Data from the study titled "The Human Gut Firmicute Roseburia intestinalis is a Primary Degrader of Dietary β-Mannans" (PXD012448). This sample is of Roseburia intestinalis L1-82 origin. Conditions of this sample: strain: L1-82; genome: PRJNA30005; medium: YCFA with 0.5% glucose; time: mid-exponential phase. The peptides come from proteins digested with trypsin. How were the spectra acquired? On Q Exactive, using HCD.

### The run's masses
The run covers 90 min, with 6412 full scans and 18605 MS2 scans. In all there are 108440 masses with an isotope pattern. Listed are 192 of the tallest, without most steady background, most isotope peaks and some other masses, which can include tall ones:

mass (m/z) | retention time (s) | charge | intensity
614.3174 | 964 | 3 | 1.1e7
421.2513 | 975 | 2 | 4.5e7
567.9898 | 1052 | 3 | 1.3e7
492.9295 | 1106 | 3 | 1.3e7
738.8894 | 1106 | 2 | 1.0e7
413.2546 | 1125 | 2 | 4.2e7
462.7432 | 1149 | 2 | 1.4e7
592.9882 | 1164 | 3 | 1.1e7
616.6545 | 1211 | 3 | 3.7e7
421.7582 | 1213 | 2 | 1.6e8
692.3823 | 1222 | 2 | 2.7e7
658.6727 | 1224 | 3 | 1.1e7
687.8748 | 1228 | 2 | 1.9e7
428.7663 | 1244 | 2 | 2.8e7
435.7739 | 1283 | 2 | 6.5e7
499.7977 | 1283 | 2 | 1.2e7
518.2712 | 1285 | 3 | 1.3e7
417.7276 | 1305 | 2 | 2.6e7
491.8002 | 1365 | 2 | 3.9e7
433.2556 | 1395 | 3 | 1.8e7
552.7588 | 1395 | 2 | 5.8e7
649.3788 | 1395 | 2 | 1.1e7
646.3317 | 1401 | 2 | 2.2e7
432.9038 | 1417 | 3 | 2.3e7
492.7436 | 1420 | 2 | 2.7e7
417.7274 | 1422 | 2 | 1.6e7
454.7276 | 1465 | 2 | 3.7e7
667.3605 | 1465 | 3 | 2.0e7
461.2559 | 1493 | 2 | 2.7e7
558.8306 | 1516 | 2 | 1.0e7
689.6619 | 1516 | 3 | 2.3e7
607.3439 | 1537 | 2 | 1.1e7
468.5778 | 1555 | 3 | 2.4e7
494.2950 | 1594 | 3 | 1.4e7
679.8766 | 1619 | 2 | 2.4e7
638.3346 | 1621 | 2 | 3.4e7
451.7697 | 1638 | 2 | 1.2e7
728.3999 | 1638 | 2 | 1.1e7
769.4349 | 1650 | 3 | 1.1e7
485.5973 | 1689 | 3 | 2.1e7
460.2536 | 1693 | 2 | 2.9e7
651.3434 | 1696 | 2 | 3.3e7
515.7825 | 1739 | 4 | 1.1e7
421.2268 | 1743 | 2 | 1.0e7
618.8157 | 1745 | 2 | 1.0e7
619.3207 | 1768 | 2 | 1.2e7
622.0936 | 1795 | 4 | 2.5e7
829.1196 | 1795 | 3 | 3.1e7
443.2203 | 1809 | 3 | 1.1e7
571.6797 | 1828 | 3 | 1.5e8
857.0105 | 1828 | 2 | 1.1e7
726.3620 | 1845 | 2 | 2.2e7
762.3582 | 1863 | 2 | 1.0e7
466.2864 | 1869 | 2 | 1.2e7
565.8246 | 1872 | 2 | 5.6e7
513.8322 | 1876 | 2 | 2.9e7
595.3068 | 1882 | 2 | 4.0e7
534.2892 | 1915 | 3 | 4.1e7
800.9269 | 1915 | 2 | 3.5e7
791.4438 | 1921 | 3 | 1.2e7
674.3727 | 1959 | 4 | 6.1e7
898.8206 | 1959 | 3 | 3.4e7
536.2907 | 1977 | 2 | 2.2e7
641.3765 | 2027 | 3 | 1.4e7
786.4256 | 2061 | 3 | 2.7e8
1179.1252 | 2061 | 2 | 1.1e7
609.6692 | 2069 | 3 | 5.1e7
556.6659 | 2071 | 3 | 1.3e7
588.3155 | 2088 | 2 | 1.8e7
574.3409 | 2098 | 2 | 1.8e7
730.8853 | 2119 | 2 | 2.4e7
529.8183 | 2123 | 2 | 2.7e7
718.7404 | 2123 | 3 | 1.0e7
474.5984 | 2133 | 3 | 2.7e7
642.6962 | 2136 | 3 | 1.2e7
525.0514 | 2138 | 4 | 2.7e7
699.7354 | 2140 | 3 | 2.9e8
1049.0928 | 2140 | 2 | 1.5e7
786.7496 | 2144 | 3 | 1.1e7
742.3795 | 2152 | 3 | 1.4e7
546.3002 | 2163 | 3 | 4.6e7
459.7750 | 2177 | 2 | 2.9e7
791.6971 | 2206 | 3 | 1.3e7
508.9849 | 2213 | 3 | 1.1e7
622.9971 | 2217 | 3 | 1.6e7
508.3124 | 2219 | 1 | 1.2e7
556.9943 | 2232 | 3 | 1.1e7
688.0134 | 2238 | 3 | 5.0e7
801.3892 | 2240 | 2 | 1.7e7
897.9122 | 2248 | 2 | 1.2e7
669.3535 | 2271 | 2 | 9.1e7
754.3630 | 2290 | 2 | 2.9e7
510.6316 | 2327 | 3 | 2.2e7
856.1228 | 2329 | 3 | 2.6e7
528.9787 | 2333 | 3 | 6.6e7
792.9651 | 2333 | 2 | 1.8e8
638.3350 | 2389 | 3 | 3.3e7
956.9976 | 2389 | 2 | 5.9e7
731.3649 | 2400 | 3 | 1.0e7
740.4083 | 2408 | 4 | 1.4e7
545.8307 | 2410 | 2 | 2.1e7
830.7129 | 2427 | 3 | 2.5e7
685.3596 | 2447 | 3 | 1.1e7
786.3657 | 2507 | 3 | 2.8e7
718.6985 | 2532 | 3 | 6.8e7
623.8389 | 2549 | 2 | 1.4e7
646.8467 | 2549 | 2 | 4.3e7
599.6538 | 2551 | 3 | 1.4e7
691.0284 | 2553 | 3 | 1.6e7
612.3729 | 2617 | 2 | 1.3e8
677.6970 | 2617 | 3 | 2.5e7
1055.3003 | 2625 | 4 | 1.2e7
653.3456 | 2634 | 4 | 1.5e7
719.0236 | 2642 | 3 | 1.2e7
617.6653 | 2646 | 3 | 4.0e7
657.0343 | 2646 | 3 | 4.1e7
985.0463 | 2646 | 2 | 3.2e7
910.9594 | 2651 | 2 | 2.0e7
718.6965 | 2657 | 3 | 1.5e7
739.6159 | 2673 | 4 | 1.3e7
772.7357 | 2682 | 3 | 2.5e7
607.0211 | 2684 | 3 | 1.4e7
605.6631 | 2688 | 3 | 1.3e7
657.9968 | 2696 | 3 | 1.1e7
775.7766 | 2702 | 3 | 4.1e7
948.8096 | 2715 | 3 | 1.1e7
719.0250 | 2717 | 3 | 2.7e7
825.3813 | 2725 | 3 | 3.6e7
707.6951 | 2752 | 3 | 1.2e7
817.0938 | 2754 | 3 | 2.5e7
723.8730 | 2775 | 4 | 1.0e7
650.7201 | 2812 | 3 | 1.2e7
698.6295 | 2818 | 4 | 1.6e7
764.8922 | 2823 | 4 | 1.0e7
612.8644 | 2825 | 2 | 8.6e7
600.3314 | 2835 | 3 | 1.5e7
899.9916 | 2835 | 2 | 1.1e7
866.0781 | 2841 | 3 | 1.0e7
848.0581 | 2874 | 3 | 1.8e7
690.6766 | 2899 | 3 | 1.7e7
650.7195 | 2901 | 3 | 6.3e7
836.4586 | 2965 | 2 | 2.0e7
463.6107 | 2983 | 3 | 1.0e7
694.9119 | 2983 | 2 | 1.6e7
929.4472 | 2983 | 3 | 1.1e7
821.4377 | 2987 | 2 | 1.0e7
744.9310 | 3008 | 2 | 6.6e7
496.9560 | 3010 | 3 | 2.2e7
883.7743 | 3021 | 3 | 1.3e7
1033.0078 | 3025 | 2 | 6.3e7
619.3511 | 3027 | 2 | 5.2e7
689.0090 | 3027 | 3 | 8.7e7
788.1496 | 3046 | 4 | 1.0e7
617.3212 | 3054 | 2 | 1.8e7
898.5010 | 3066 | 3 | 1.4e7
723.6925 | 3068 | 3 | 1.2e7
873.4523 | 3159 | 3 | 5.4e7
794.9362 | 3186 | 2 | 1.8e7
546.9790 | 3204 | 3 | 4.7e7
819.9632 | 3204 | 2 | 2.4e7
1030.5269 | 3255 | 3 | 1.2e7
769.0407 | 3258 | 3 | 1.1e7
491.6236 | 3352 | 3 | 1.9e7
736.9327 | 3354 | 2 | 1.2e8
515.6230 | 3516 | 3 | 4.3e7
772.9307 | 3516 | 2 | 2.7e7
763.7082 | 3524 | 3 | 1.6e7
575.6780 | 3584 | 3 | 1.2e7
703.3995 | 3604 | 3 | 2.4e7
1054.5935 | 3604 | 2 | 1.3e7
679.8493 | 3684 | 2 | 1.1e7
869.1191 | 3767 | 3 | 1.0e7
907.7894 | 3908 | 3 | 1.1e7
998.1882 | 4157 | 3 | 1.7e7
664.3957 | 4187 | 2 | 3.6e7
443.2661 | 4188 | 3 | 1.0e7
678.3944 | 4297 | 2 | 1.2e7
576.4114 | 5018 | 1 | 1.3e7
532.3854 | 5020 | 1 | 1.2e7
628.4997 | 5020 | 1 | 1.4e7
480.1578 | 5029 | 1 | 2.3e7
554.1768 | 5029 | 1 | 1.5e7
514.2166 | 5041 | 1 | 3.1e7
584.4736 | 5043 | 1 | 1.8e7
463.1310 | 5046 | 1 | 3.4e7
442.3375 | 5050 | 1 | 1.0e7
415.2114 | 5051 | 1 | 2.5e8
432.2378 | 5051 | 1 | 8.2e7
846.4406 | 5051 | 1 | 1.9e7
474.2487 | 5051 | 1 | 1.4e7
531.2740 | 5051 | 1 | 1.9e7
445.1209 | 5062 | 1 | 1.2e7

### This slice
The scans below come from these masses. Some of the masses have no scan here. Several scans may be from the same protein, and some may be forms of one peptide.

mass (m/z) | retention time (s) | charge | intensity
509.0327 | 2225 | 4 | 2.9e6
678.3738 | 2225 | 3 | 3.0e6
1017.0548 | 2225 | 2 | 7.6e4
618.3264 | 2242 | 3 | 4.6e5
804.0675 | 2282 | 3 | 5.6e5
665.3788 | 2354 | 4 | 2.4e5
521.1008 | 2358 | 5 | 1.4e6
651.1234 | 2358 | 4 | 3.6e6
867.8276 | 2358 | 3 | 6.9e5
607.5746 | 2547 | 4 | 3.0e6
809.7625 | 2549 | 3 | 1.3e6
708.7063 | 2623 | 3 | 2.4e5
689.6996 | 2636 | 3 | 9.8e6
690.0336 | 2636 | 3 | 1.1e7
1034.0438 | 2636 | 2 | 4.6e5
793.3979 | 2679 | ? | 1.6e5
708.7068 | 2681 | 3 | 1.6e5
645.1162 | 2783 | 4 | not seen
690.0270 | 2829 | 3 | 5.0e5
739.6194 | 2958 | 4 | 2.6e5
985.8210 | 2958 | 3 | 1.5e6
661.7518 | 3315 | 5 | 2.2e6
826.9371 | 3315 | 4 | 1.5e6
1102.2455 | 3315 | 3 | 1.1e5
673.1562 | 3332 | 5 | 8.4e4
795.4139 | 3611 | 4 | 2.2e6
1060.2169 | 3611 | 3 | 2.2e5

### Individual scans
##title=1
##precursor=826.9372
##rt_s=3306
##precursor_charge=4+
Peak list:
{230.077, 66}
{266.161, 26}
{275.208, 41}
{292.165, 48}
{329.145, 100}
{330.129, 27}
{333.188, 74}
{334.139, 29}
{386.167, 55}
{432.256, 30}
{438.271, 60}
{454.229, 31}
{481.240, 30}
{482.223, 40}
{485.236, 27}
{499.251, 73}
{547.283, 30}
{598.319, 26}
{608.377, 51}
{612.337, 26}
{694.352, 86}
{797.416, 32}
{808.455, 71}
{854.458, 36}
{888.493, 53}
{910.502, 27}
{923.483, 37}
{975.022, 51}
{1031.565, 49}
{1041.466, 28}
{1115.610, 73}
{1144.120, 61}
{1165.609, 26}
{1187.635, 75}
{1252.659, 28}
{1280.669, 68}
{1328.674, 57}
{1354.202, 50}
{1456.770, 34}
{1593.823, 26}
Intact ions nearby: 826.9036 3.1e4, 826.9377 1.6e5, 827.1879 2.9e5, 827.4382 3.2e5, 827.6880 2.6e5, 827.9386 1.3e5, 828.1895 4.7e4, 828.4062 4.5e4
Possible peptides:
#1 IGVNDVFGESGPALELLHKYELDAEGIYKK (0.99)
From: 1-deoxy-D-xylulose-5-phosphate synthase (dxs_1, C7GFA2)
Fragment annotation:
mz,ion
230.077,int(ND)
266.161,int(HK)
275.208,y(2)
292.165,int(KY)
329.145,int(VND)
334.139,int(FGE)
386.167,int(GVND)
438.271,y(3)
481.240,b(5)-H2O
482.223,b(5)-NH3
499.251,b(5)
598.319,b(6)
608.377,y(5)
797.416,y(13)^2+
808.455,y(7)
910.502,y(15)^2+
923.483,y(8)
975.022,y(16)^2+
1031.565,y(17)^2+
1115.610,y(19)^2+
1144.120,y(20)^2+
1165.609,y(10)
1187.635,y(21)^2+
1280.669,y(23)^2+
1328.674,y(11)
1354.202,y(24)^2+
1456.770,y(12)
1593.823,y(13)

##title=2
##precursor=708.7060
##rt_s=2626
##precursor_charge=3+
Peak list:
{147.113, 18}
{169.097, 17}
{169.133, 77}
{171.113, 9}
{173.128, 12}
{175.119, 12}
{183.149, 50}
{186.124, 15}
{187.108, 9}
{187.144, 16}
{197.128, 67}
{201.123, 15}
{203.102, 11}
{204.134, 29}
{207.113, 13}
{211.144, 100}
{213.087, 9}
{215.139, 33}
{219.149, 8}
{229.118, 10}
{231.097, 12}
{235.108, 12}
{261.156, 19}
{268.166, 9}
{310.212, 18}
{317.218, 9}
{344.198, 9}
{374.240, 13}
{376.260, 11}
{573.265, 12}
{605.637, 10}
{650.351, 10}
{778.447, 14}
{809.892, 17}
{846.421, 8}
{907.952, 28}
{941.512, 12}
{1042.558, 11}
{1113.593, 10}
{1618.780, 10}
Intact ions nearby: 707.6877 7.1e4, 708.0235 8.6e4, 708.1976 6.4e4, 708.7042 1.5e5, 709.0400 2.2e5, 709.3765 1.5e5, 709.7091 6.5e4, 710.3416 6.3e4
Possible peptides:
#1 LPVPVFNDEATYKFEIGK(+57.02) (0.65)
#2 LPVPVFNDEATYKFE(+57.02)IGK (0.05)
Same sequence; the site is what is uncertain.
From: 1-deoxy-D-xylulose-5-phosphate synthase (dxs_1, C7GFA2), if the peptide is right
Fragment annotation (top candidate):
mz,ion
169.133,int(PV-CO)
171.113,int(IG)
183.149,a(2)
186.124,y(1)-H2O
187.108,y(1)-NH3
197.128,int(PV)
204.134,y(1)
211.144,b(2)
261.156,y(2)
310.212,b(3)
344.198,int(PVF)
374.240,y(3)
573.265,int(PVFND)
605.637,y(15)^3+
650.351,y(5)
778.447,y(6)
809.892,y(13)^2+
907.952,y(15)^2+
941.512,y(7)
1042.558,y(8)
1113.593,y(9)
1618.780,y(13)

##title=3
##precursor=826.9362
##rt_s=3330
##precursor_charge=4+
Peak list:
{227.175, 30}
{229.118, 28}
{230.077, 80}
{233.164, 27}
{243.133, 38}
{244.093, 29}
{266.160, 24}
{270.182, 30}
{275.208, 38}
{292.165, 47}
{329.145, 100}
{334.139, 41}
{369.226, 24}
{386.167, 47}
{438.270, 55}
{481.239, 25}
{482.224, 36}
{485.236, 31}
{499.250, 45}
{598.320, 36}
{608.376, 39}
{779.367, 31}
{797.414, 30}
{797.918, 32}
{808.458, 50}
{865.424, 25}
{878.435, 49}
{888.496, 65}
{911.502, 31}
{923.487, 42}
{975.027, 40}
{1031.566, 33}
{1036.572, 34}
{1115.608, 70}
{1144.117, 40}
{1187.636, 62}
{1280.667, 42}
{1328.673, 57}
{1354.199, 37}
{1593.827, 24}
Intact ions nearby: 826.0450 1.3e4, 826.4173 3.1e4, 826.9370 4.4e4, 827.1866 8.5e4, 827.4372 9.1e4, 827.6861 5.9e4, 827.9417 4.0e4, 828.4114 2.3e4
The same precursor as scan 1 and at about the same time. The peaks in common include that scan's y(13)^2+, y(16)^2+, y(17)^2+, y(19)^2+, y(20)^2+, y(21)^2+, y(23)^2+ and y(24)^2+.
Possible peptides:
#1 IGVNDVFGESGPALELLHKYELDAEGIYKK (0.99)
From: 1-deoxy-D-xylulose-5-phosphate synthase (dxs_1, C7GFA2)
Fragment annotation:
mz,ion
227.175,int(LL)
229.118,int(LD)
230.077,int(ND)
243.133,int(LE)
266.160,int(HK)
270.182,b(3)
275.208,y(2)
292.165,int(KY)
329.145,int(VND)
334.139,int(FGE)
386.167,int(GVND)
438.270,y(3)
481.239,b(5)-H2O
482.224,b(5)-NH3
499.250,b(5)
598.320,b(6)
608.376,y(5)
797.414,y(13)^2+
797.918,y(13)^2+ isotope
808.458,y(7)
923.487,y(8)
975.027,y(16)^2+
1031.566,y(17)^2+
1036.572,y(9)
1115.608,y(19)^2+
1144.117,y(20)^2+
1187.636,y(21)^2+
1280.667,y(23)^2+
1328.673,y(11)
1354.199,y(24)^2+
1593.827,y(13)

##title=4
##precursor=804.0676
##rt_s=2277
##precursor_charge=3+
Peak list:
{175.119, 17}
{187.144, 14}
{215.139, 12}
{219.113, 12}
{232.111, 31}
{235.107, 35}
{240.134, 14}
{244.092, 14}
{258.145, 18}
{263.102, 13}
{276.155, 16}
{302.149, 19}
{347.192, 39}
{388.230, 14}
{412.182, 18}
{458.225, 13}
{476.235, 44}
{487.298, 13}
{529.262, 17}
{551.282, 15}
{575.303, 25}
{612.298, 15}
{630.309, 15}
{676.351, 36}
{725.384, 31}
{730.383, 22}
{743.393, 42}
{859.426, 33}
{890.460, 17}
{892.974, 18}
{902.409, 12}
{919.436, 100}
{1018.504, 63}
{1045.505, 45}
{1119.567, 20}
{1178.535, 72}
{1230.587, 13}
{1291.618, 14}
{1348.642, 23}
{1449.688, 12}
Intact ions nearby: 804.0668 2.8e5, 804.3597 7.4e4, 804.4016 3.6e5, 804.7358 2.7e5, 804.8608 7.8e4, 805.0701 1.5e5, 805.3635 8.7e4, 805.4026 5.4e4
Possible peptides:
#1 EGKDVTIFATGLC(+57.02)VNETVEAEK (0.99)
From: 1-deoxy-D-xylulose-5-phosphate synthase (dxs_1, C7GFA2)
Fragment annotation:
mz,ion
187.144,int(TI-CO)
215.139,int(TI)
219.113,int(FA)
244.092,int(NE)
258.145,y(2)-H2O
276.155,y(2)
347.192,y(3)
412.182,b(4)-H2O
458.225,y(4)-H2O
476.235,y(4)
529.262,b(5)
551.282,b(11)-H2O^2+
575.303,y(5)
612.298,b(6)-H2O
630.309,b(6)
676.351,y(6)
725.384,b(7)-H2O
743.393,b(7)
890.460,b(8)
902.409,y(8)-NH3
919.436,y(8)
1018.504,y(9)
1119.567,b(11)
1178.535,y(10)
1291.618,y(11)
1348.642,y(12)
1449.688,y(13)

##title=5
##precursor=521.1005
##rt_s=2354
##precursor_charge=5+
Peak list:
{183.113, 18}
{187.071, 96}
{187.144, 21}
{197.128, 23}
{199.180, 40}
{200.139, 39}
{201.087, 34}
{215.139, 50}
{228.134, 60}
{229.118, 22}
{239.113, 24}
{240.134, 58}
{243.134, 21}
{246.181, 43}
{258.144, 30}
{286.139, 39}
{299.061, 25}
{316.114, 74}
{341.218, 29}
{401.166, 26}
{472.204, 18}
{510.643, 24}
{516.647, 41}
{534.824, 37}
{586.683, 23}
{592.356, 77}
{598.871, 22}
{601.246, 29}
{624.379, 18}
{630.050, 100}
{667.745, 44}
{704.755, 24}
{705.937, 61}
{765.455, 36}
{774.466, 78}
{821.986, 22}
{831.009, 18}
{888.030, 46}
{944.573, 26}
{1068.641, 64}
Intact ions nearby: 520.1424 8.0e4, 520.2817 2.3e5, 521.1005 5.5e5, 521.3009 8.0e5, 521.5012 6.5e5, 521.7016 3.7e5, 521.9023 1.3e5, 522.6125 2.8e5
Possible peptides:
#1 DGIDAEIINIHTIKPIDRELVVK (0.99)
From: 1-deoxy-D-xylulose-5-phosphate synthase (dxs_1, C7GFA2)
Fragment annotation:
mz,ion
187.071,int(DA)
187.144,int(TI-CO)
197.128,int(TI-H2O)
200.139,int(IN-CO)
201.087,int(AE)
215.139,int(TI)
228.134,int(IN)
229.118,int(ID)
239.113,int(HT)
243.134,int(EI)
246.181,y(2)
258.144,a(3)
286.139,b(3)
316.114,int(DAE)
341.218,int(IIN)
401.166,b(4)
472.204,b(5)
516.647,y(13)^3+
534.824,y(9)^2+
592.356,y(15)^3+
598.871,y(10)^2+
601.246,b(6)
630.050,y(16)^3+
667.745,y(17)^3+
705.937,y(12)^2+
765.455,y(13)-H2O^2+
774.466,y(13)^2+
831.009,y(14)^2+
888.030,y(15)^2+
944.573,y(16)^2+
1068.641,y(9)

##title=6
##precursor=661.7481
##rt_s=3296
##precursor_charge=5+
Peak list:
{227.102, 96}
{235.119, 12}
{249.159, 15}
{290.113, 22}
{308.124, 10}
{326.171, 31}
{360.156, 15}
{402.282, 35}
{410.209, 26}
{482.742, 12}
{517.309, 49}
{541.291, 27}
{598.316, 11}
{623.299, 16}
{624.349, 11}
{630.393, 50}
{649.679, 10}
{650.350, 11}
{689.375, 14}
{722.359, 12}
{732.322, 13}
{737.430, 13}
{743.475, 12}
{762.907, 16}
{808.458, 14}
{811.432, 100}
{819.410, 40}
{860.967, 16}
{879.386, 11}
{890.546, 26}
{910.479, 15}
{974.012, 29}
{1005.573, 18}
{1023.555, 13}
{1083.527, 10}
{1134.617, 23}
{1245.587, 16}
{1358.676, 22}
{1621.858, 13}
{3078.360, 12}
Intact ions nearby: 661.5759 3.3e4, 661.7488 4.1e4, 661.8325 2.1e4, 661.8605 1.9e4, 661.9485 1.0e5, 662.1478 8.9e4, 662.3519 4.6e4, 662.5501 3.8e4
Possible peptides:
#1 NGYNTAPHLIYLPEVPFDKEDFLLDVKR isolated at M+1 (0.90)
Fragment annotation:
mz,ion
227.102,int(PE)
235.119,int(PH)
326.171,int(PEV)
360.156,int(PFD)
402.282,y(3)
517.309,y(4)
541.291,y(13)^3+
624.349,int(PHLIY)
630.393,y(5)
649.679,y(16)^3+
689.375,y(11)^2+
732.322,int(PFDKED)
737.430,int(PHLIYL)
743.475,y(6)
762.907,y(12)^2+
811.432,y(13)^2+
860.967,y(14)^2+
890.546,y(7)
974.012,y(16)^2+
1005.573,y(8)
1134.617,y(9)
1621.858,y(13)

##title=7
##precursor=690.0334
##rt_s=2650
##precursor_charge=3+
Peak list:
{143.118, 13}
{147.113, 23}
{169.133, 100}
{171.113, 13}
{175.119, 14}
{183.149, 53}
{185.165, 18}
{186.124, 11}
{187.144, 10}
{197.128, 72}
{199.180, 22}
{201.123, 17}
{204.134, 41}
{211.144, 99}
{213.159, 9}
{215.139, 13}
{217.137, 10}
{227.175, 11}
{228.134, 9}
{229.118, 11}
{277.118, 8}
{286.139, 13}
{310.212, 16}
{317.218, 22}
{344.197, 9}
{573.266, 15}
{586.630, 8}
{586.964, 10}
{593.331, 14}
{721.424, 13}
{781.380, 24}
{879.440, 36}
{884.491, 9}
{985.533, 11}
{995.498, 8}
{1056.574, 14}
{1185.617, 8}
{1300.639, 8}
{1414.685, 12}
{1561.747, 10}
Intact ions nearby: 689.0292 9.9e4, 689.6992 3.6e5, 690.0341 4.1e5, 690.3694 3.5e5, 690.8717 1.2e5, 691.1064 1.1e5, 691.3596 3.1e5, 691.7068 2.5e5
Possible peptides:
#1 LPVPVFNDEATYKFEIGK isolated at M+1 (0.99)
From: 1-deoxy-D-xylulose-5-phosphate synthase (dxs_1, C7GFA2)
Fragment annotation:
mz,ion
143.118,int(IG-CO)
147.113,y(1)
169.133,int(PV-CO)
171.113,int(IG)
183.149,a(2)
186.124,y(2)-H2O
197.128,int(PV)
204.134,y(2)
211.144,b(2)
277.118,int(FE)
310.212,b(3)
317.218,y(3)
344.197,int(PVF)
573.266,int(PVFND)
586.630,y(15)^3+
586.964,y(15)^3+ isotope
593.331,y(5)
721.424,y(6)
781.380,y(13)^2+
879.440,y(15)^2+
884.491,y(7)
985.533,y(8)
1056.574,y(9)
1185.617,y(10)
1300.639,y(11)
1414.685,y(12)
1561.747,y(13)

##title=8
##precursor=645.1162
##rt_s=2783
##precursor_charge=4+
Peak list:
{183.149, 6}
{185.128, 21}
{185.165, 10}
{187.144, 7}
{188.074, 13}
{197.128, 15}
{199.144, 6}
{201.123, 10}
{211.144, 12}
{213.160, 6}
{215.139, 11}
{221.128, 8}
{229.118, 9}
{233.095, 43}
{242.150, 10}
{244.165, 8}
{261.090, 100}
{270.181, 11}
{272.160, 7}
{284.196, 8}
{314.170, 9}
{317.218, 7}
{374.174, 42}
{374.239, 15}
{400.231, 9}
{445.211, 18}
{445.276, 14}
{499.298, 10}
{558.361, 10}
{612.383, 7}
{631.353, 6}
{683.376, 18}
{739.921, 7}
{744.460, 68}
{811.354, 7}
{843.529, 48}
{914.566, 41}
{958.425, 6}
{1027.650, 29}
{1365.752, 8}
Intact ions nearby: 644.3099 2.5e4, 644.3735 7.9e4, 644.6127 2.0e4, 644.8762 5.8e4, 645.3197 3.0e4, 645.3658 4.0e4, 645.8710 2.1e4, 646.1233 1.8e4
Possible peptides:
#1 LPVPVFNDEATYKFEIGKGIVLK (0.60)
From: 1-deoxy-D-xylulose-5-phosphate synthase (dxs_1, C7GFA2), if the peptide is right
Fragment annotation:
mz,ion
183.149,a(2)
211.144,b(2)
499.298,y(13)^3+
739.921,y(13)-NH3^2+

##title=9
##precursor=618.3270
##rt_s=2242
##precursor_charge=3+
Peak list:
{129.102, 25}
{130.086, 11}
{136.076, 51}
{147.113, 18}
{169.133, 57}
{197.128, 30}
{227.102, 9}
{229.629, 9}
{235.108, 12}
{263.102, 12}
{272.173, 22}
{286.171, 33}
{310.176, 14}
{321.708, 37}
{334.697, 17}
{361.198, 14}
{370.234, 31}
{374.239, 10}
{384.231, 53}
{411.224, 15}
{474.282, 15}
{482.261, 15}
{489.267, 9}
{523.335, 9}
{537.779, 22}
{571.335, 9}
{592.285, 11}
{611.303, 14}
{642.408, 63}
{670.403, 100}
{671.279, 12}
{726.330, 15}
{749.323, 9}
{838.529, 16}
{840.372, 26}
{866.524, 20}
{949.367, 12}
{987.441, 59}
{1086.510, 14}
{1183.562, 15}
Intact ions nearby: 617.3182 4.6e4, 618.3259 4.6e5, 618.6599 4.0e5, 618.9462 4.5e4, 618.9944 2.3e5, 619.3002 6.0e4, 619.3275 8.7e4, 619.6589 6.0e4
Possible peptides:
#1 FGRLPVPVFNDEATYK (0.99)
From: 1-deoxy-D-xylulose-5-phosphate synthase (dxs_1, C7GFA2)
Fragment annotation:
mz,ion
129.102,y(1)-H2O
130.086,y(1)-NH3
136.076,imm. Y
147.113,y(1)
169.133,int(PV-CO)
197.128,int(PV)
286.171,b(5)^2+
310.176,y(2)
361.198,b(3)
384.231,b(7)^2+
411.224,y(3)
474.282,b(4)
482.261,y(4)
571.335,b(5)
592.285,y(10)^2+
611.303,y(5)
642.408,a(6)
670.403,b(6)
726.330,y(6)
838.529,a(8)
840.372,y(7)
866.524,b(8)
987.441,y(8)
1086.510,y(9)
1183.562,y(10)

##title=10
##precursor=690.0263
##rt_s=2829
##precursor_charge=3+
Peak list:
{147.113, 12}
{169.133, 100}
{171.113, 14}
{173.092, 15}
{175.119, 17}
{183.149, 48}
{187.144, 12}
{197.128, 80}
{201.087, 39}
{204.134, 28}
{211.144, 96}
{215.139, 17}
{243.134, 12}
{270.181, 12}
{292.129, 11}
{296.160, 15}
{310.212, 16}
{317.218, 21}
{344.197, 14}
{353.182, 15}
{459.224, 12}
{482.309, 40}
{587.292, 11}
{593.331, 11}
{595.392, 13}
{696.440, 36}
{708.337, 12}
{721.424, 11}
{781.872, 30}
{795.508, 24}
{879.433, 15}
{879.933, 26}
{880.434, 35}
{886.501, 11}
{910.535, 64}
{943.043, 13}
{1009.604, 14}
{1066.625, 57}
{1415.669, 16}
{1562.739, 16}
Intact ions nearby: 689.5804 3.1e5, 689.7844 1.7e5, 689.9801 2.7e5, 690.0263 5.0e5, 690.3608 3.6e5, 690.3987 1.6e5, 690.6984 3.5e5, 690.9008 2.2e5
Possible peptides:
#1 LPVPVFN(+0.98)DEATYKFEIGK (0.95)
From: 1-deoxy-D-xylulose-5-phosphate synthase (dxs_1, C7GFA2)
Fragment annotation:
mz,ion
147.113,y(1)
183.149,a(2)
204.134,y(2)
211.144,b(2)
310.212,b(3)
317.218,y(3)
344.197,int(PVF)
459.224,int(PVFN(+0.98))
593.331,y(5)
708.337,y(12)^2+
721.424,y(6)
781.872,y(13)^2+
879.933,y(15)^2+
880.434,y(15)^2+ isotope
1415.669,y(12)
1562.739,y(13)

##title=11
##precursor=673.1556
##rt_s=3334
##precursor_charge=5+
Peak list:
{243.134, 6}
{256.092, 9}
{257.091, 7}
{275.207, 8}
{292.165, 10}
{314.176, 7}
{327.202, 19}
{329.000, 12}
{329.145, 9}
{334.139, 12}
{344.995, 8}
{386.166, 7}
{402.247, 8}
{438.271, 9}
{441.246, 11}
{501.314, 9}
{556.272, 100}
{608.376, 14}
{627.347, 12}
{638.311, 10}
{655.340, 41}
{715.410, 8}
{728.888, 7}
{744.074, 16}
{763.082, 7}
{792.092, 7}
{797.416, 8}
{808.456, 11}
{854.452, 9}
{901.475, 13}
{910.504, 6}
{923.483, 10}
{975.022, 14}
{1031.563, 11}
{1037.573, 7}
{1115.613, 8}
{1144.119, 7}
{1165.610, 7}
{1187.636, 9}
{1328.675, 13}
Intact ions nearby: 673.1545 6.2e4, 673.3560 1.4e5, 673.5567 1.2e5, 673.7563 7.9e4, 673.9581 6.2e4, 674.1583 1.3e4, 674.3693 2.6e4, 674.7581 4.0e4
Against scan 1, the neutral mass is about 57.02 Da heavier. Shared peaks include scan 1's y(11), y(13)^2+, y(15)^2+, y(16)^2+, y(17)^2+, y(19)^2+, y(20)^2+ and y(21)^2+. Shifted by that mass: that scan's b(5) to 556.272, b(6) to 655.340.
Possible peptides:
#1 (+57.02)-IGVNDVFGESGPALELLHKYELDAEGIYKK (0.75)
From: 1-deoxy-D-xylulose-5-phosphate synthase (dxs_1, C7GFA2), if the peptide is right
Fragment annotation:
mz,ion
243.134,int(LE)
275.207,y(2)
292.165,int(KY)
327.202,b(3)
329.145,int(VND)
334.139,int(FGE)
386.166,int(GVND)
438.271,y(3)
441.246,b(4)
556.272,b(5)
608.376,y(5)
627.347,a(6)
638.311,b(6)-NH3
655.340,b(6)
728.888,y(12)^2+
744.074,y(19)^3+
763.082,y(20)^3+
792.092,y(21)^3+
797.416,y(13)^2+
808.456,y(7)
910.504,y(15)^2+
923.483,y(8)
975.022,y(16)^2+
1031.563,y(17)^2+
1115.613,y(19)^2+
1144.119,y(20)^2+
1165.610,y(10)
1187.636,y(21)^2+
1328.675,y(11)

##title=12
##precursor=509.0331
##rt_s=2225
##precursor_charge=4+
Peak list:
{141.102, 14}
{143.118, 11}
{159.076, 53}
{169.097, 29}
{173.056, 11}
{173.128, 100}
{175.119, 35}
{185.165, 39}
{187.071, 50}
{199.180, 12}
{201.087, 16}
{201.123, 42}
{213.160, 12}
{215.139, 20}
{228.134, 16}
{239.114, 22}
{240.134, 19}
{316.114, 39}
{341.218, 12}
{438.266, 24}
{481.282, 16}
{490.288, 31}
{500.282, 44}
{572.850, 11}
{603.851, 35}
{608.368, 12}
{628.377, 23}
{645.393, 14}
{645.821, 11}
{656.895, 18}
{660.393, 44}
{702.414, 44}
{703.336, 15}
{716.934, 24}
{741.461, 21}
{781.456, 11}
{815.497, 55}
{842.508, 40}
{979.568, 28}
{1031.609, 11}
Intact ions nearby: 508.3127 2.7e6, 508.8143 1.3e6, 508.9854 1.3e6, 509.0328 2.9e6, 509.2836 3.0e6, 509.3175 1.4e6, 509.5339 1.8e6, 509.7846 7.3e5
Relative to scan 5, this peptide measures about 568.36 Da lighter. Moved by the same mass, divided by the ion's charge: scan 5's y(9) to 500.282 (y(4) here), y(13)^2+ to 490.288 (y(8)^2+ here), y(15)^2+ to 603.851 (y(10)^2+ here), y(16)^2+ to 660.393 (y(11)^2+ here).
Possible peptides:
#1 DGIDAEIINIHTIKPIDR (0.99)
From: 1-deoxy-D-xylulose-5-phosphate synthase (dxs_1, C7GFA2)
Fragment annotation:
mz,ion
173.056,b(2)
175.119,y(1)
316.114,int(DAE)
341.218,int(IIN)
481.282,y(8)-H2O^2+
490.288,y(8)^2+
500.282,y(4)
603.851,y(10)^2+
628.377,y(5)
660.393,y(11)^2+
716.934,y(12)^2+
741.461,y(6)
781.456,y(13)^2+
842.508,y(7)
979.568,y(8)

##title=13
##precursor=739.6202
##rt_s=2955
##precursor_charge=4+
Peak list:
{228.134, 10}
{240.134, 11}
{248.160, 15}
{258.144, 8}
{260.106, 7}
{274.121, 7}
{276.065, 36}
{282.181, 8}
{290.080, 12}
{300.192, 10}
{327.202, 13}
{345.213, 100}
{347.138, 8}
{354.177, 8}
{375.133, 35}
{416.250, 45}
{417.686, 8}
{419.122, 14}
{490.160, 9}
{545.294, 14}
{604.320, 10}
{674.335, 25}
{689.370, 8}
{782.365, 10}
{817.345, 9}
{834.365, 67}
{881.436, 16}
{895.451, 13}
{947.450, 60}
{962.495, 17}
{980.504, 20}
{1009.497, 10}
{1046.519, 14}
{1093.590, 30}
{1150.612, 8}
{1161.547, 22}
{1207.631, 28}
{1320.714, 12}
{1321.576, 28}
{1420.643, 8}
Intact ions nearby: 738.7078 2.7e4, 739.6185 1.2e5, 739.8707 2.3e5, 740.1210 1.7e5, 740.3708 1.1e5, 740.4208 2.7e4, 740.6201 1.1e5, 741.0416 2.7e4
Possible peptides:
#1 VVTVEEHSVIGGLGSAVC(+57.02)DVLC(+57.02)EEAPTK (0.99)
From: 1-deoxy-D-xylulose-5-phosphate synthase (dxs_1, C7GFA2)
Fragment annotation:
mz,ion
228.134,int(IGG)
240.134,int(LGS-H2O)
248.160,y(2)
258.144,int(LGS)
260.106,int(VC(+57.02))
274.121,int(LC(+57.02))
276.065,int(C(+57.02)D)
282.181,b(3)-H2O
290.080,int(C(+57.02)E)
300.192,b(3)
327.202,y(3)-H2O
345.213,y(3)
375.133,int(VC(+57.02)D)
416.250,y(4)
417.686,y(7)^2+
419.122,int(C(+57.02)EE)
490.160,int(C(+57.02)EEA)
545.294,y(5)
604.320,b(12)^2+
674.335,y(6)
689.370,b(14)^2+
817.345,y(7)-NH3
834.365,y(7)
881.436,b(8)
947.450,y(8)
962.495,b(9)-H2O
980.504,b(9)
1046.519,y(9)
1093.590,b(10)
1150.612,b(11)
1161.547,y(10)
1207.631,b(12)
1320.714,b(13)
1321.576,y(11)
1420.643,y(12)

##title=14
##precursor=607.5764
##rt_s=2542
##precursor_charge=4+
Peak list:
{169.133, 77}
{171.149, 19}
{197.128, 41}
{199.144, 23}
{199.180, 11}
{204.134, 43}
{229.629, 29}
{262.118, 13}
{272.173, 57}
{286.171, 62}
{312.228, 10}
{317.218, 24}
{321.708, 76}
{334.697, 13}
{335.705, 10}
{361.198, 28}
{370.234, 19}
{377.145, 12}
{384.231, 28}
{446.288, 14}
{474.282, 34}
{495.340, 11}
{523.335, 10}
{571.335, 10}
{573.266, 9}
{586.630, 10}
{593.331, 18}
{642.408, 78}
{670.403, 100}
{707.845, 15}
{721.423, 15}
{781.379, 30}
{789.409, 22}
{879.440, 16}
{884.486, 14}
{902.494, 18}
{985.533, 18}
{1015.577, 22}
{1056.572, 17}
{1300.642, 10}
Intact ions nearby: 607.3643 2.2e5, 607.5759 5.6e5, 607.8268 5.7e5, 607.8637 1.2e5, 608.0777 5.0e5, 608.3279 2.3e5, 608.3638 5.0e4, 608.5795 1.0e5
Relative to scan 9, this peptide measures about 574.32 Da heavier. Shared peaks include that scan's b(3), b(4), b(5), b(5)^2+, b(6) and b(7)^2+. Moved by the same mass: that scan's y(1) to 721.423 (y(6) here), y(2) to 884.486 (y(7) here), y(3) to 985.533 (y(8) here), y(4) to 1056.572 (y(9) here), y(6) to 1300.642 (y(11) here).
Possible peptides:
#1 FGRLPVPVFNDEATYKFEIGK (0.99)
From: 1-deoxy-D-xylulose-5-phosphate synthase (dxs_1, C7GFA2)
Fragment annotation:
mz,ion
169.133,int(PV-CO)
197.128,int(PV)
204.134,y(2)
262.118,int(FN)
286.171,b(5)^2+
317.218,y(3)
335.705,b(6)^2+
361.198,b(3)
377.145,int(FND)
384.231,b(7)^2+
446.288,a(4)
474.282,b(4)
571.335,b(5)
573.266,int(PVFND)
586.630,y(15)^3+
593.331,y(5)
642.408,a(6)
670.403,b(6)
707.845,y(12)^2+
721.423,y(6)
781.379,y(13)^2+
879.440,y(15)^2+
884.486,y(7)
985.533,y(8)
1056.572,y(9)
1300.642,y(11)
Likely also present: VVLIDTDIGLR (2+), giving b(2) 199.144, b(3) 312.228, y(7) 789.409, y(8) 902.494, y(9) 1015.577

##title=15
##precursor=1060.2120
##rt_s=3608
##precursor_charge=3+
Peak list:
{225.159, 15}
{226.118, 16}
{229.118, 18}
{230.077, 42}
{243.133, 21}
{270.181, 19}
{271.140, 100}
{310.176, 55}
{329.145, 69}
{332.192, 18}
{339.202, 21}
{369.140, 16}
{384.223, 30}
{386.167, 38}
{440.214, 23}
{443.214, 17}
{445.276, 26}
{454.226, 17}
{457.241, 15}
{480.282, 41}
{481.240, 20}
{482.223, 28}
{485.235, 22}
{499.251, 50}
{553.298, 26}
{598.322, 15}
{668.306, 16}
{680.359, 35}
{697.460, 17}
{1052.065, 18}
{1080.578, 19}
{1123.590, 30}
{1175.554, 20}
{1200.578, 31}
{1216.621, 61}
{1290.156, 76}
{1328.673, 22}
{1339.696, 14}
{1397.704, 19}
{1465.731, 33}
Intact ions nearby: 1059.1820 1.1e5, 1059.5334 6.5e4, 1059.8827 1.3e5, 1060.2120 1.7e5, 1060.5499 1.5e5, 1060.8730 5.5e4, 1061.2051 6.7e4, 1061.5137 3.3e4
Possible peptides:
#1 IGVNDVFGESGPALELLHKYELDAEGIYK isolated at M+2 (0.90)
From: 1-deoxy-D-xylulose-5-phosphate synthase (dxs_1, C7GFA2)
Fragment annotation:
mz,ion
226.118,int(GPA)
229.118,int(LD)
230.077,int(ND)
243.133,int(LE)
270.181,b(3)
271.140,int(GVN)
310.176,y(2)
329.145,int(VND)
339.202,int(GPAL)
384.223,b(4)
386.167,int(GVND)
480.282,y(4)
481.240,b(5)-H2O
482.223,b(5)-NH3
499.251,b(5)
598.322,b(6)
680.359,y(6)
1123.590,y(20)^2+
1200.578,y(10)
1216.621,y(22)^2+
1290.156,y(23)^2+
1328.673,y(11)
1339.696,y(24)^2+
1465.731,y(12)

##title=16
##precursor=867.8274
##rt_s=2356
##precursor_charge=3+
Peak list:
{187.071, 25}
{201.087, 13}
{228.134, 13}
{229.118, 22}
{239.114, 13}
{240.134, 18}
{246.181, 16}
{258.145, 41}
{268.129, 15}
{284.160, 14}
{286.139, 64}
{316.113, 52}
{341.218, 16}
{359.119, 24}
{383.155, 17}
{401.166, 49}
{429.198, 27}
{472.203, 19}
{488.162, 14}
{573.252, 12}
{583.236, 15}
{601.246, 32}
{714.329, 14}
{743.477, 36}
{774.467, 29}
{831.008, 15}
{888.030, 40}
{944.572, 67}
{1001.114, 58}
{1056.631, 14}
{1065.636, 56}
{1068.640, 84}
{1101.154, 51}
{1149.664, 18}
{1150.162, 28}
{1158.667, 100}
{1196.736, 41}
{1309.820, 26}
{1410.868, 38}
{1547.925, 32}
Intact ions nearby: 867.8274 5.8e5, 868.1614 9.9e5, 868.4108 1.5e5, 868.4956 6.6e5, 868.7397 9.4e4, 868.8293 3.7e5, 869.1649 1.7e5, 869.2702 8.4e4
The same neutral mass as scan 5, at another charge and at about the same time. Shared peaks include scan 5's b(5), b(6), y(2), y(9), y(13)^2+, y(14)^2+, y(15)^2+ and y(16)^2+.
Possible peptides:
#1 DGIDAEIINIHTIKPIDRELVVK (0.99)
From: 1-deoxy-D-xylulose-5-phosphate synthase (dxs_1, C7GFA2)
Fragment annotation:
mz,ion
187.071,int(DA)
201.087,int(AE)
228.134,int(IN)
229.118,int(ID)
239.114,int(HT)
246.181,y(2)
258.145,a(3)
268.129,b(3)-H2O
286.139,b(3)
316.113,int(DAE)
341.218,int(IIN)
383.155,b(4)-H2O
401.166,b(4)
429.198,int(IDAE)
472.203,b(5)
573.252,a(6)
583.236,b(6)-H2O
601.246,b(6)
714.329,b(7)
743.477,y(6)
774.467,y(13)^2+
831.008,y(14)^2+
888.030,y(15)^2+
944.572,y(16)^2+
1001.114,y(17)^2+
1056.631,y(18)-H2O^2+
1065.636,y(18)^2+
1068.640,y(9)
1101.154,y(19)^2+
1149.664,y(20)-H2O^2+
1150.162,y(20)-NH3^2+
1158.667,y(20)^2+
1196.736,y(10)
1309.820,y(11)
1410.868,y(12)
1547.925,y(13)

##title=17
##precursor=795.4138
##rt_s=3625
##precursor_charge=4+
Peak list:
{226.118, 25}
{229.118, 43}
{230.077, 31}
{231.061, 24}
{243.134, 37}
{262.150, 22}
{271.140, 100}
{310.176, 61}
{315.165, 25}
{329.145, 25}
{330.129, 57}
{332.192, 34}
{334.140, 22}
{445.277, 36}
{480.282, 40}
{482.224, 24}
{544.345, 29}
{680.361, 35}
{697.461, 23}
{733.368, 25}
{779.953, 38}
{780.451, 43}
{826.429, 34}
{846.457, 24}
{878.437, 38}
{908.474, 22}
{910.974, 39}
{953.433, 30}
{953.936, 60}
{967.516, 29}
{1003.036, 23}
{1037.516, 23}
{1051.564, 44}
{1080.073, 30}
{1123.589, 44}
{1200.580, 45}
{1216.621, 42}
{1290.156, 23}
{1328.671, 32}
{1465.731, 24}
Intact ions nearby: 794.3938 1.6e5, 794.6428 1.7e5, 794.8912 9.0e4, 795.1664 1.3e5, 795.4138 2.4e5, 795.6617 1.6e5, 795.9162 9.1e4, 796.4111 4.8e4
Possible peptides:
#1 IGVNDVFGESGPALELLHKYELDAEGIYK isolated at M+2 (0.95)
From: 1-deoxy-D-xylulose-5-phosphate synthase (dxs_1, C7GFA2)
Fragment annotation:
mz,ion
226.118,int(GPA)
229.118,int(LD)
230.077,int(ND)
243.134,int(LE)
271.140,int(GVN)
310.176,y(2)
329.145,int(VND)
334.140,int(FGE)
480.282,y(4)
482.224,b(5)-NH3
680.361,y(6)
733.368,y(12)^2+
846.457,y(14)^2+
908.474,y(8)
910.974,y(15)^2+
967.516,y(16)^2+
1003.036,y(17)^2+
1037.516,y(9)
1051.564,y(18)^2+
1080.073,y(19)^2+
1123.589,y(20)^2+
1200.580,y(10)
1216.621,y(22)^2+
1290.156,y(23)^2+
1328.671,y(11)
1465.731,y(12)

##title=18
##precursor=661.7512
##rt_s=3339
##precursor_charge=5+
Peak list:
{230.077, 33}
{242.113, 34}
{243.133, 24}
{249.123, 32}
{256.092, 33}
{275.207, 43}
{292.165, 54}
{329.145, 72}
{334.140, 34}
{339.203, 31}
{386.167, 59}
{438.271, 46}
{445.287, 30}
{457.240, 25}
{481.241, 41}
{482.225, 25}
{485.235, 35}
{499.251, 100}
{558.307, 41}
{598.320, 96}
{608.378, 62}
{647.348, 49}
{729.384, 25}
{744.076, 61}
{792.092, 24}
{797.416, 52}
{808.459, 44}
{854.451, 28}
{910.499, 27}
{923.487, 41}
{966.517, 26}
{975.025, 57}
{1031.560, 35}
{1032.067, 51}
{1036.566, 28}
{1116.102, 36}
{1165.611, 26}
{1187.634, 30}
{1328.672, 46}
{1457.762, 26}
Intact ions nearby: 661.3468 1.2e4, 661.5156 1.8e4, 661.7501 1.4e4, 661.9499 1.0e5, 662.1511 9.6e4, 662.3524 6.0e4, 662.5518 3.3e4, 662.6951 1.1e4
Same neutral mass as scan 1, in a different charge state. Shared peaks include that scan's y(8), y(10), y(11), y(13)^2+, y(15)^2+, y(16)^2+, y(17)^2+ and y(21)^2+.
Possible peptides:
#1 IGVNDVFGESGPALELLHKYELDAEGIYKK (0.99)
From: 1-deoxy-D-xylulose-5-phosphate synthase (dxs_1, C7GFA2)
Fragment annotation:
mz,ion
230.077,int(ND)
242.113,int(SGP)
243.133,int(LE)
275.207,y(2)
292.165,int(KY)
329.145,int(VND)
334.140,int(FGE)
339.203,int(GPAL)
386.167,int(GVND)
438.271,y(3)
481.241,b(5)-H2O
482.225,b(5)-NH3
499.251,b(5)
598.320,b(6)
608.378,y(5)
744.076,y(19)^3+
792.092,y(21)^3+
797.416,y(13)^2+
808.459,y(7)
910.499,y(15)^2+
923.487,y(8)
966.517,y(16)-NH3^2+
975.025,y(16)^2+
1031.560,y(17)^2+
1032.067,y(17)^2+ isotope
1036.566,y(9)
1165.611,y(10)
1187.634,y(21)^2+
1328.672,y(11)

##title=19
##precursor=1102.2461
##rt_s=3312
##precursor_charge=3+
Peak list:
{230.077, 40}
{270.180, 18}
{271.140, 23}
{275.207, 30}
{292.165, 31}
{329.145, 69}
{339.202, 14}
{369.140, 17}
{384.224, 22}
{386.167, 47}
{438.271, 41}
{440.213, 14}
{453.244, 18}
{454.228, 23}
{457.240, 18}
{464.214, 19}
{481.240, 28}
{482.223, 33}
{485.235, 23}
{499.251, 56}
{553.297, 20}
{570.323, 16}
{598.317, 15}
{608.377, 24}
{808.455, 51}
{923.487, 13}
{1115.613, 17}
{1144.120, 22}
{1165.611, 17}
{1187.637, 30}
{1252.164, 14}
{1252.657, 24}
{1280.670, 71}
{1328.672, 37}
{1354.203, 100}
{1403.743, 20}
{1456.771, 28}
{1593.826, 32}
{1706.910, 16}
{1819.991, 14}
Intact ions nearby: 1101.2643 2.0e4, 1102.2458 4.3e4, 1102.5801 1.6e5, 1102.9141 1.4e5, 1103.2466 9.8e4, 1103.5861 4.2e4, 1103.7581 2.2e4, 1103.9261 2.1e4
The same neutral mass as scan 3, at another charge and at about the same time. The peaks in common include scan 3's y(8), y(11), y(13), y(19)^2+, y(20)^2+, y(21)^2+, y(23)^2+ and y(24)^2+.
Possible peptides:
#1 IGVNDVFGESGPALELLHKYELDAEGIYKK (0.99)
From: 1-deoxy-D-xylulose-5-phosphate synthase (dxs_1, C7GFA2)
Fragment annotation:
mz,ion
230.077,int(ND)
270.180,b(3)
271.140,int(GVN)
275.207,y(2)
292.165,int(KY)
329.145,int(VND)
339.202,int(GPAL)
384.224,b(4)
386.167,int(GVND)
438.271,y(3)
453.244,y(8)-H2O^2+
481.240,b(5)-H2O
482.223,b(5)-NH3
499.251,b(5)
570.323,a(6)
598.317,b(6)
608.377,y(5)
808.455,y(7)
923.487,y(8)
1115.613,y(19)^2+
1144.120,y(20)^2+
1165.611,y(10)
1187.637,y(21)^2+
1252.164,y(22)^2+
1252.657,y(22)^2+ isotope
1280.670,y(23)^2+
1328.672,y(11)
1354.203,y(24)^2+
1403.743,y(25)^2+
1456.771,y(12)
1593.826,y(13)
1706.910,y(14)
1819.991,y(15)

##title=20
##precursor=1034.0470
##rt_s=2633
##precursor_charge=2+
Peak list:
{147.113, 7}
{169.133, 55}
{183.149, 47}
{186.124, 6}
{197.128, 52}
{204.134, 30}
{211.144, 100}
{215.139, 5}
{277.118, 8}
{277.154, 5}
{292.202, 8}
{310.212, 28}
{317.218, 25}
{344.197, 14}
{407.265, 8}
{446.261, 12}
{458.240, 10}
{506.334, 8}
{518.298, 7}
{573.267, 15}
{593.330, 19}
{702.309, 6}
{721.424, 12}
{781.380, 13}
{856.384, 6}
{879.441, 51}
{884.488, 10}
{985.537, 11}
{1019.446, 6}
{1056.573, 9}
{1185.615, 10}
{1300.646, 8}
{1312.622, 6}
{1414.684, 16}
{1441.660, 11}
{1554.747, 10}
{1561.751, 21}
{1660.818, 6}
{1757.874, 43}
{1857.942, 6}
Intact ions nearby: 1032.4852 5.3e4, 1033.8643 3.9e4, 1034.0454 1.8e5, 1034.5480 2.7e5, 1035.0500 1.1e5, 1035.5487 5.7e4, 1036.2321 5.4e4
Against scan 10, this peptide measures about 0.98 Da lighter. The peaks in common include that scan's b(2), b(3), y(1), y(2), y(3), y(5) and y(6). Shifted by that mass, divided by the ion's charge: scan 10's y(12) to 1414.684, y(13) to 1561.751, y(13)^2+ to 781.380, y(15)^2+ to 879.441.
Possible peptides:
#1 LPVPVFNDEATYKFEIGK (0.99)
From: 1-deoxy-D-xylulose-5-phosphate synthase (dxs_1, C7GFA2)
Fragment annotation:
mz,ion
147.113,y(1)
169.133,int(PV-CO)
183.149,a(2)
186.124,y(2)-H2O
197.128,int(PV)
204.134,y(2)
211.144,b(2)
277.118,int(FE)
292.202,b(3)-H2O
310.212,b(3)
317.218,y(3)
344.197,int(PVF)
407.265,b(4)
446.261,y(4)
458.240,int(PVFN)
506.334,b(5)
518.298,int(KFEI)
573.267,int(PVFND)
593.330,y(5)
702.309,int(PVFNDE)
721.424,y(6)
781.380,y(13)^2+
879.441,y(15)^2+
884.488,y(7)
985.537,y(8)
1056.573,y(9)
1185.615,y(10)
1300.646,y(11)
1414.684,y(12)
1561.751,y(13)
1660.818,y(14)
1757.874,y(15)

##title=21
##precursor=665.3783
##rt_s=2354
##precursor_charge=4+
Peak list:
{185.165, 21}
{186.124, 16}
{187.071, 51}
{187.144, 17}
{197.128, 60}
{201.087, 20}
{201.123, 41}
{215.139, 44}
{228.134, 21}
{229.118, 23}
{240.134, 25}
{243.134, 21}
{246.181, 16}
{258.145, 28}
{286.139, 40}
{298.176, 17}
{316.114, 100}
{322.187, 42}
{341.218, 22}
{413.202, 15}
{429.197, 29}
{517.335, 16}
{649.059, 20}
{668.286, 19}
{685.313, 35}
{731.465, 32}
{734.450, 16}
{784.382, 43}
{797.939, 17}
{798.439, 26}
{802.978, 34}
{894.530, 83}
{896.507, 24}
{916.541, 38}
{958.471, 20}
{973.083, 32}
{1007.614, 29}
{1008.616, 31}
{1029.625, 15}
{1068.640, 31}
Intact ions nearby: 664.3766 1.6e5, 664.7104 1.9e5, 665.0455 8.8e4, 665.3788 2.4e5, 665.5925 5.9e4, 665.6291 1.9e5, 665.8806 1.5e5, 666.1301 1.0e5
Possible peptides:
#1 DGIDAEIINIHTIK(+57.02)PIDRELVVK (0.35)
From: 1-deoxy-D-xylulose-5-phosphate synthase (dxs_1, C7GFA2), if the peptide is right
Fragment annotation:
mz,ion
246.181,y(2)
258.145,a(3)
286.139,b(3)
316.114,int(DAE)
341.218,int(IIN)
429.197,int(IDAE)
649.059,y(16)^3+
734.450,y(12)^2+
802.978,y(13)^2+
916.541,y(15)^2+
973.083,y(16)^2+
1029.625,y(17)^2+
1068.640,y(9)

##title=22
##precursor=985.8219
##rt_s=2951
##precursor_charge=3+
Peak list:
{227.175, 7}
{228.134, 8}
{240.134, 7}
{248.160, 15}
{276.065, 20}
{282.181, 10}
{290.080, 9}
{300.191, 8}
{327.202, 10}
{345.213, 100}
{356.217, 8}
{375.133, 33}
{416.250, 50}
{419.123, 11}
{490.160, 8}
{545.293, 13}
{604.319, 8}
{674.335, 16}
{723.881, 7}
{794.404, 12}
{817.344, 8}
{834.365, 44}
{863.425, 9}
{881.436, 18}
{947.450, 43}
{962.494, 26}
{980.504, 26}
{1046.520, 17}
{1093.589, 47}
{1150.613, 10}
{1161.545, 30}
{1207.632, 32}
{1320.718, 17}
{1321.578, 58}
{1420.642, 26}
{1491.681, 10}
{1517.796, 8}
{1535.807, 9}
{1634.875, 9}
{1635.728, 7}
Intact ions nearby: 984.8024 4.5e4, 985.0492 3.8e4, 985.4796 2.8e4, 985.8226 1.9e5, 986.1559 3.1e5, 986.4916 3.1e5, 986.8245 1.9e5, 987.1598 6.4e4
Same neutral mass as scan 13, in a different charge state and at about the same time. The peaks in common include that scan's y(5), y(6), y(7), y(8), y(9), y(10), y(11) and y(12).
Possible peptides:
#1 VVTVEEHSVIGGLGSAVC(+57.02)DVLC(+57.02)EEAPTK (0.99)
From: 1-deoxy-D-xylulose-5-phosphate synthase (dxs_1, C7GFA2)
Fragment annotation:
mz,ion
228.134,int(IGG)
248.160,y(2)
276.065,int(C(+57.02)D)
282.181,b(3)-H2O
290.080,int(C(+57.02)E)
300.191,b(3)
327.202,y(3)-H2O
345.213,y(3)
375.133,int(VC(+57.02)D)
416.250,y(4)
419.123,int(C(+57.02)EE)
490.160,int(C(+57.02)EEA)
545.293,y(5)
604.319,b(12)^2+
674.335,y(6)
723.881,b(15)-H2O^2+
794.404,b(7)
817.344,y(7)-NH3
834.365,y(7)
863.425,b(8)-H2O
881.436,b(8)
947.450,y(8)
962.494,b(9)-H2O
980.504,b(9)
1046.520,y(9)
1093.589,b(10)
1150.613,b(11)
1161.545,y(10)
1207.632,b(12)
1320.718,b(13)
1321.578,y(11)
1420.642,y(12)
1491.681,y(13)
1517.796,b(16)-H2O
1535.807,b(16)
1634.875,b(17)
1635.728,y(15)

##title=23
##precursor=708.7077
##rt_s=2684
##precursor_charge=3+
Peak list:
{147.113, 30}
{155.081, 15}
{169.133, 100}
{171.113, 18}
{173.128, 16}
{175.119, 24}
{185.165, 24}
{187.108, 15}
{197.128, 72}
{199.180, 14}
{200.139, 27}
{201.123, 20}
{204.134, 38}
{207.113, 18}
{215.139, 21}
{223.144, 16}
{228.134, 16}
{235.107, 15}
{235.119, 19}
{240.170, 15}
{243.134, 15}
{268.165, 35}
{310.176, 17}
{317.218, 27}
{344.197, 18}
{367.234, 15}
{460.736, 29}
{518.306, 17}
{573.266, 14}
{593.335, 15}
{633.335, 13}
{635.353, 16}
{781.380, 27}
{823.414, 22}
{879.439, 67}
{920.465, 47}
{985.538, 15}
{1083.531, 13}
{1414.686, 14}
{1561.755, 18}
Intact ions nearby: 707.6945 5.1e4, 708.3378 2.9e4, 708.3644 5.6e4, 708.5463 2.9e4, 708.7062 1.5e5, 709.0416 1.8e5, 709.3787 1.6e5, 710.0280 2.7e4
Relative to scan 20, the neutral mass is about 57.02 Da heavier. The peaks in common include scan 20's y(2), y(3), y(5), y(8), y(12), y(13), y(13)^2+ and y(15)^2+. Shifted by that mass: that scan's b(2) to 268.165, b(3) to 367.234.
Possible peptides:
#1 (+57.02)-LPVPVFNDEATYKFEIGK (0.85)
From: 1-deoxy-D-xylulose-5-phosphate synthase (dxs_1, C7GFA2)
Fragment annotation:
mz,ion
147.113,y(1)
169.133,int(PV-CO)
171.113,b(1)
187.108,y(2)-NH3
197.128,int(PV)
204.134,y(2)
215.139,int(EI-CO)
240.170,a(2)
243.134,int(EI)
268.165,b(2)
317.218,y(3)
344.197,int(PVF)
367.234,b(3)
573.266,int(PVFND)
593.335,y(5)
781.380,y(13)^2+
879.439,y(15)^2+
920.465,y(16)-NH3^2+
985.538,y(8)
1414.686,y(12)
1561.755,y(13)

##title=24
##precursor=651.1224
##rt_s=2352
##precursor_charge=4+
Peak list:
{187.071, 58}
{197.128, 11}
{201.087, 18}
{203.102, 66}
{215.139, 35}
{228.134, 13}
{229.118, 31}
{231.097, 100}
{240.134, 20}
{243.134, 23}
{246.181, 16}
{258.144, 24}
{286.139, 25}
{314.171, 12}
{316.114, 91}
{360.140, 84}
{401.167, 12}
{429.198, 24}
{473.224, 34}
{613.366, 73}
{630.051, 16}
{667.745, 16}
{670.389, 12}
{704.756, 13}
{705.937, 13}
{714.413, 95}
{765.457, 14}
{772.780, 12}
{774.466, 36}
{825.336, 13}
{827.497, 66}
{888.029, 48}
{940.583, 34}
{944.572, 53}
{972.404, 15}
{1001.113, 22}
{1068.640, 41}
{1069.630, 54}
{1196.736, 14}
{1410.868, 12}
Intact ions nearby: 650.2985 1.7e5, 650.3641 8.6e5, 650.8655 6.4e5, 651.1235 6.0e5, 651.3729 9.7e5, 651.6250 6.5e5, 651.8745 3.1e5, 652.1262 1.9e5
The same neutral mass as scan 16, at another charge and at about the same time. The peaks in common include scan 16's y(2), y(9), y(10), y(12), y(13)^2+, y(15)^2+, y(16)^2+ and y(17)^2+.
Possible peptides:
#1 DGIDAEIINIHTIKPIDRELVVK (0.90)
From: 1-deoxy-D-xylulose-5-phosphate synthase (dxs_1, C7GFA2)
Fragment annotation:
mz,ion
246.181,y(2)
258.144,a(3)
286.139,b(3)
314.171,int(AEI)
316.114,int(DAE)
401.167,b(4)
429.198,int(IDAE)
630.051,y(16)^3+
667.745,y(17)^3+
705.937,y(12)^2+
765.457,y(13)-H2O^2+
772.780,y(20)^3+
774.466,y(13)^2+
888.029,y(15)^2+
944.572,y(16)^2+
1001.113,y(17)^2+
1068.640,y(9)
1196.736,y(10)
1410.868,y(12)

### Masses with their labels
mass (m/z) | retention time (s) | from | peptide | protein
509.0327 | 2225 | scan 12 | DGIDAEIINIHTIKPIDR | 1-deoxy-D-xylulose-5-phosphate synthase (C7GFA2)
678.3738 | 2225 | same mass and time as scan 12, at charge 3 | DGIDAEIINIHTIKPIDR | 1-deoxy-D-xylulose-5-phosphate synthase (C7GFA2)
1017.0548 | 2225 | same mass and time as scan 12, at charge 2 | DGIDAEIINIHTIKPIDR | 1-deoxy-D-xylulose-5-phosphate synthase (C7GFA2)
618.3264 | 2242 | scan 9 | FGRLPVPVFNDEATYK | 1-deoxy-D-xylulose-5-phosphate synthase (C7GFA2)
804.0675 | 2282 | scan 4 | EGKDVTIFATGLC(+57.02)VNETVEAEK | 1-deoxy-D-xylulose-5-phosphate synthase (C7GFA2)
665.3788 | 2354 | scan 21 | DGIDAEIINIHTIK(+57.02)PIDRELVVK (only a guess) | 1-deoxy-D-xylulose-5-phosphate synthase (C7GFA2), if the peptide is right
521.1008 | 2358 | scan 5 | DGIDAEIINIHTIKPIDRELVVK | 1-deoxy-D-xylulose-5-phosphate synthase (C7GFA2)
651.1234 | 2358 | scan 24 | DGIDAEIINIHTIKPIDRELVVK | 1-deoxy-D-xylulose-5-phosphate synthase (C7GFA2)
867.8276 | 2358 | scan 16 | DGIDAEIINIHTIKPIDRELVVK | 1-deoxy-D-xylulose-5-phosphate synthase (C7GFA2)
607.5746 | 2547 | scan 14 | FGRLPVPVFNDEATYKFEIGK | 1-deoxy-D-xylulose-5-phosphate synthase (C7GFA2)
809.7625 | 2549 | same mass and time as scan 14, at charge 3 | FGRLPVPVFNDEATYKFEIGK | 1-deoxy-D-xylulose-5-phosphate synthase (C7GFA2)
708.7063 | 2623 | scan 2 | LPVPVFNDEATYKFEIGK(+57.02) (uncertain) | 1-deoxy-D-xylulose-5-phosphate synthase (C7GFA2), if the peptide is right
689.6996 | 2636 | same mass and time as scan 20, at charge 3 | LPVPVFNDEATYKFEIGK | 1-deoxy-D-xylulose-5-phosphate synthase (C7GFA2)
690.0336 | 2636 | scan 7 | LPVPVFNDEATYKFEIGK isolated at M+1 | 1-deoxy-D-xylulose-5-phosphate synthase (C7GFA2)
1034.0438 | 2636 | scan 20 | LPVPVFNDEATYKFEIGK | 1-deoxy-D-xylulose-5-phosphate synthase (C7GFA2)
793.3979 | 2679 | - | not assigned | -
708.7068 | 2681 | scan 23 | (+57.02)-LPVPVFNDEATYKFEIGK | 1-deoxy-D-xylulose-5-phosphate synthase (C7GFA2)
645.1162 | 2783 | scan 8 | LPVPVFNDEATYKFEIGKGIVLK (uncertain) | 1-deoxy-D-xylulose-5-phosphate synthase (C7GFA2), if the peptide is right
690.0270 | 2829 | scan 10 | LPVPVFN(+0.98)DEATYKFEIGK | 1-deoxy-D-xylulose-5-phosphate synthase (C7GFA2)
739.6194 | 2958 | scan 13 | VVTVEEHSVIGGLGSAVC(+57.02)DVLC(+57.02)EEAPTK | 1-deoxy-D-xylulose-5-phosphate synthase (C7GFA2)
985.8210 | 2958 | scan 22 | VVTVEEHSVIGGLGSAVC(+57.02)DVLC(+57.02)EEAPTK | 1-deoxy-D-xylulose-5-phosphate synthase (C7GFA2)
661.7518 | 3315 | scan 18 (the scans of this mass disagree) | IGVNDVFGESGPALELLHKYELDAEGIYKK | 1-deoxy-D-xylulose-5-phosphate synthase (C7GFA2)
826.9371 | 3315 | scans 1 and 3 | IGVNDVFGESGPALELLHKYELDAEGIYKK | 1-deoxy-D-xylulose-5-phosphate synthase (C7GFA2)
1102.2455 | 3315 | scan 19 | IGVNDVFGESGPALELLHKYELDAEGIYKK | 1-deoxy-D-xylulose-5-phosphate synthase (C7GFA2)
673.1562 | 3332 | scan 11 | (+57.02)-IGVNDVFGESGPALELLHKYELDAEGIYKK (uncertain) | 1-deoxy-D-xylulose-5-phosphate synthase (C7GFA2), if the peptide is right
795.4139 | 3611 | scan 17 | IGVNDVFGESGPALELLHKYELDAEGIYK isolated at M+2 | 1-deoxy-D-xylulose-5-phosphate synthase (C7GFA2)
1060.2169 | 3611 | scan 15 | IGVNDVFGESGPALELLHKYELDAEGIYK isolated at M+2 | 1-deoxy-D-xylulose-5-phosphate synthase (C7GFA2)

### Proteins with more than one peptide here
- Scans 1, 3, 4, 5, 7, 9, 10, 12, 13, 14, 15, 16, 17, 18, 19, 20, 22, 23 and 24: 9 peptides of 1-deoxy-D-xylulose-5-phosphate synthase (dxs_1, C7GFA2). These scans cover residues 165-185, 191-212, 217-239, 247-274 and 278-307 of its 313 residues. Scans 2, 8, 11 and 21 may belong here too.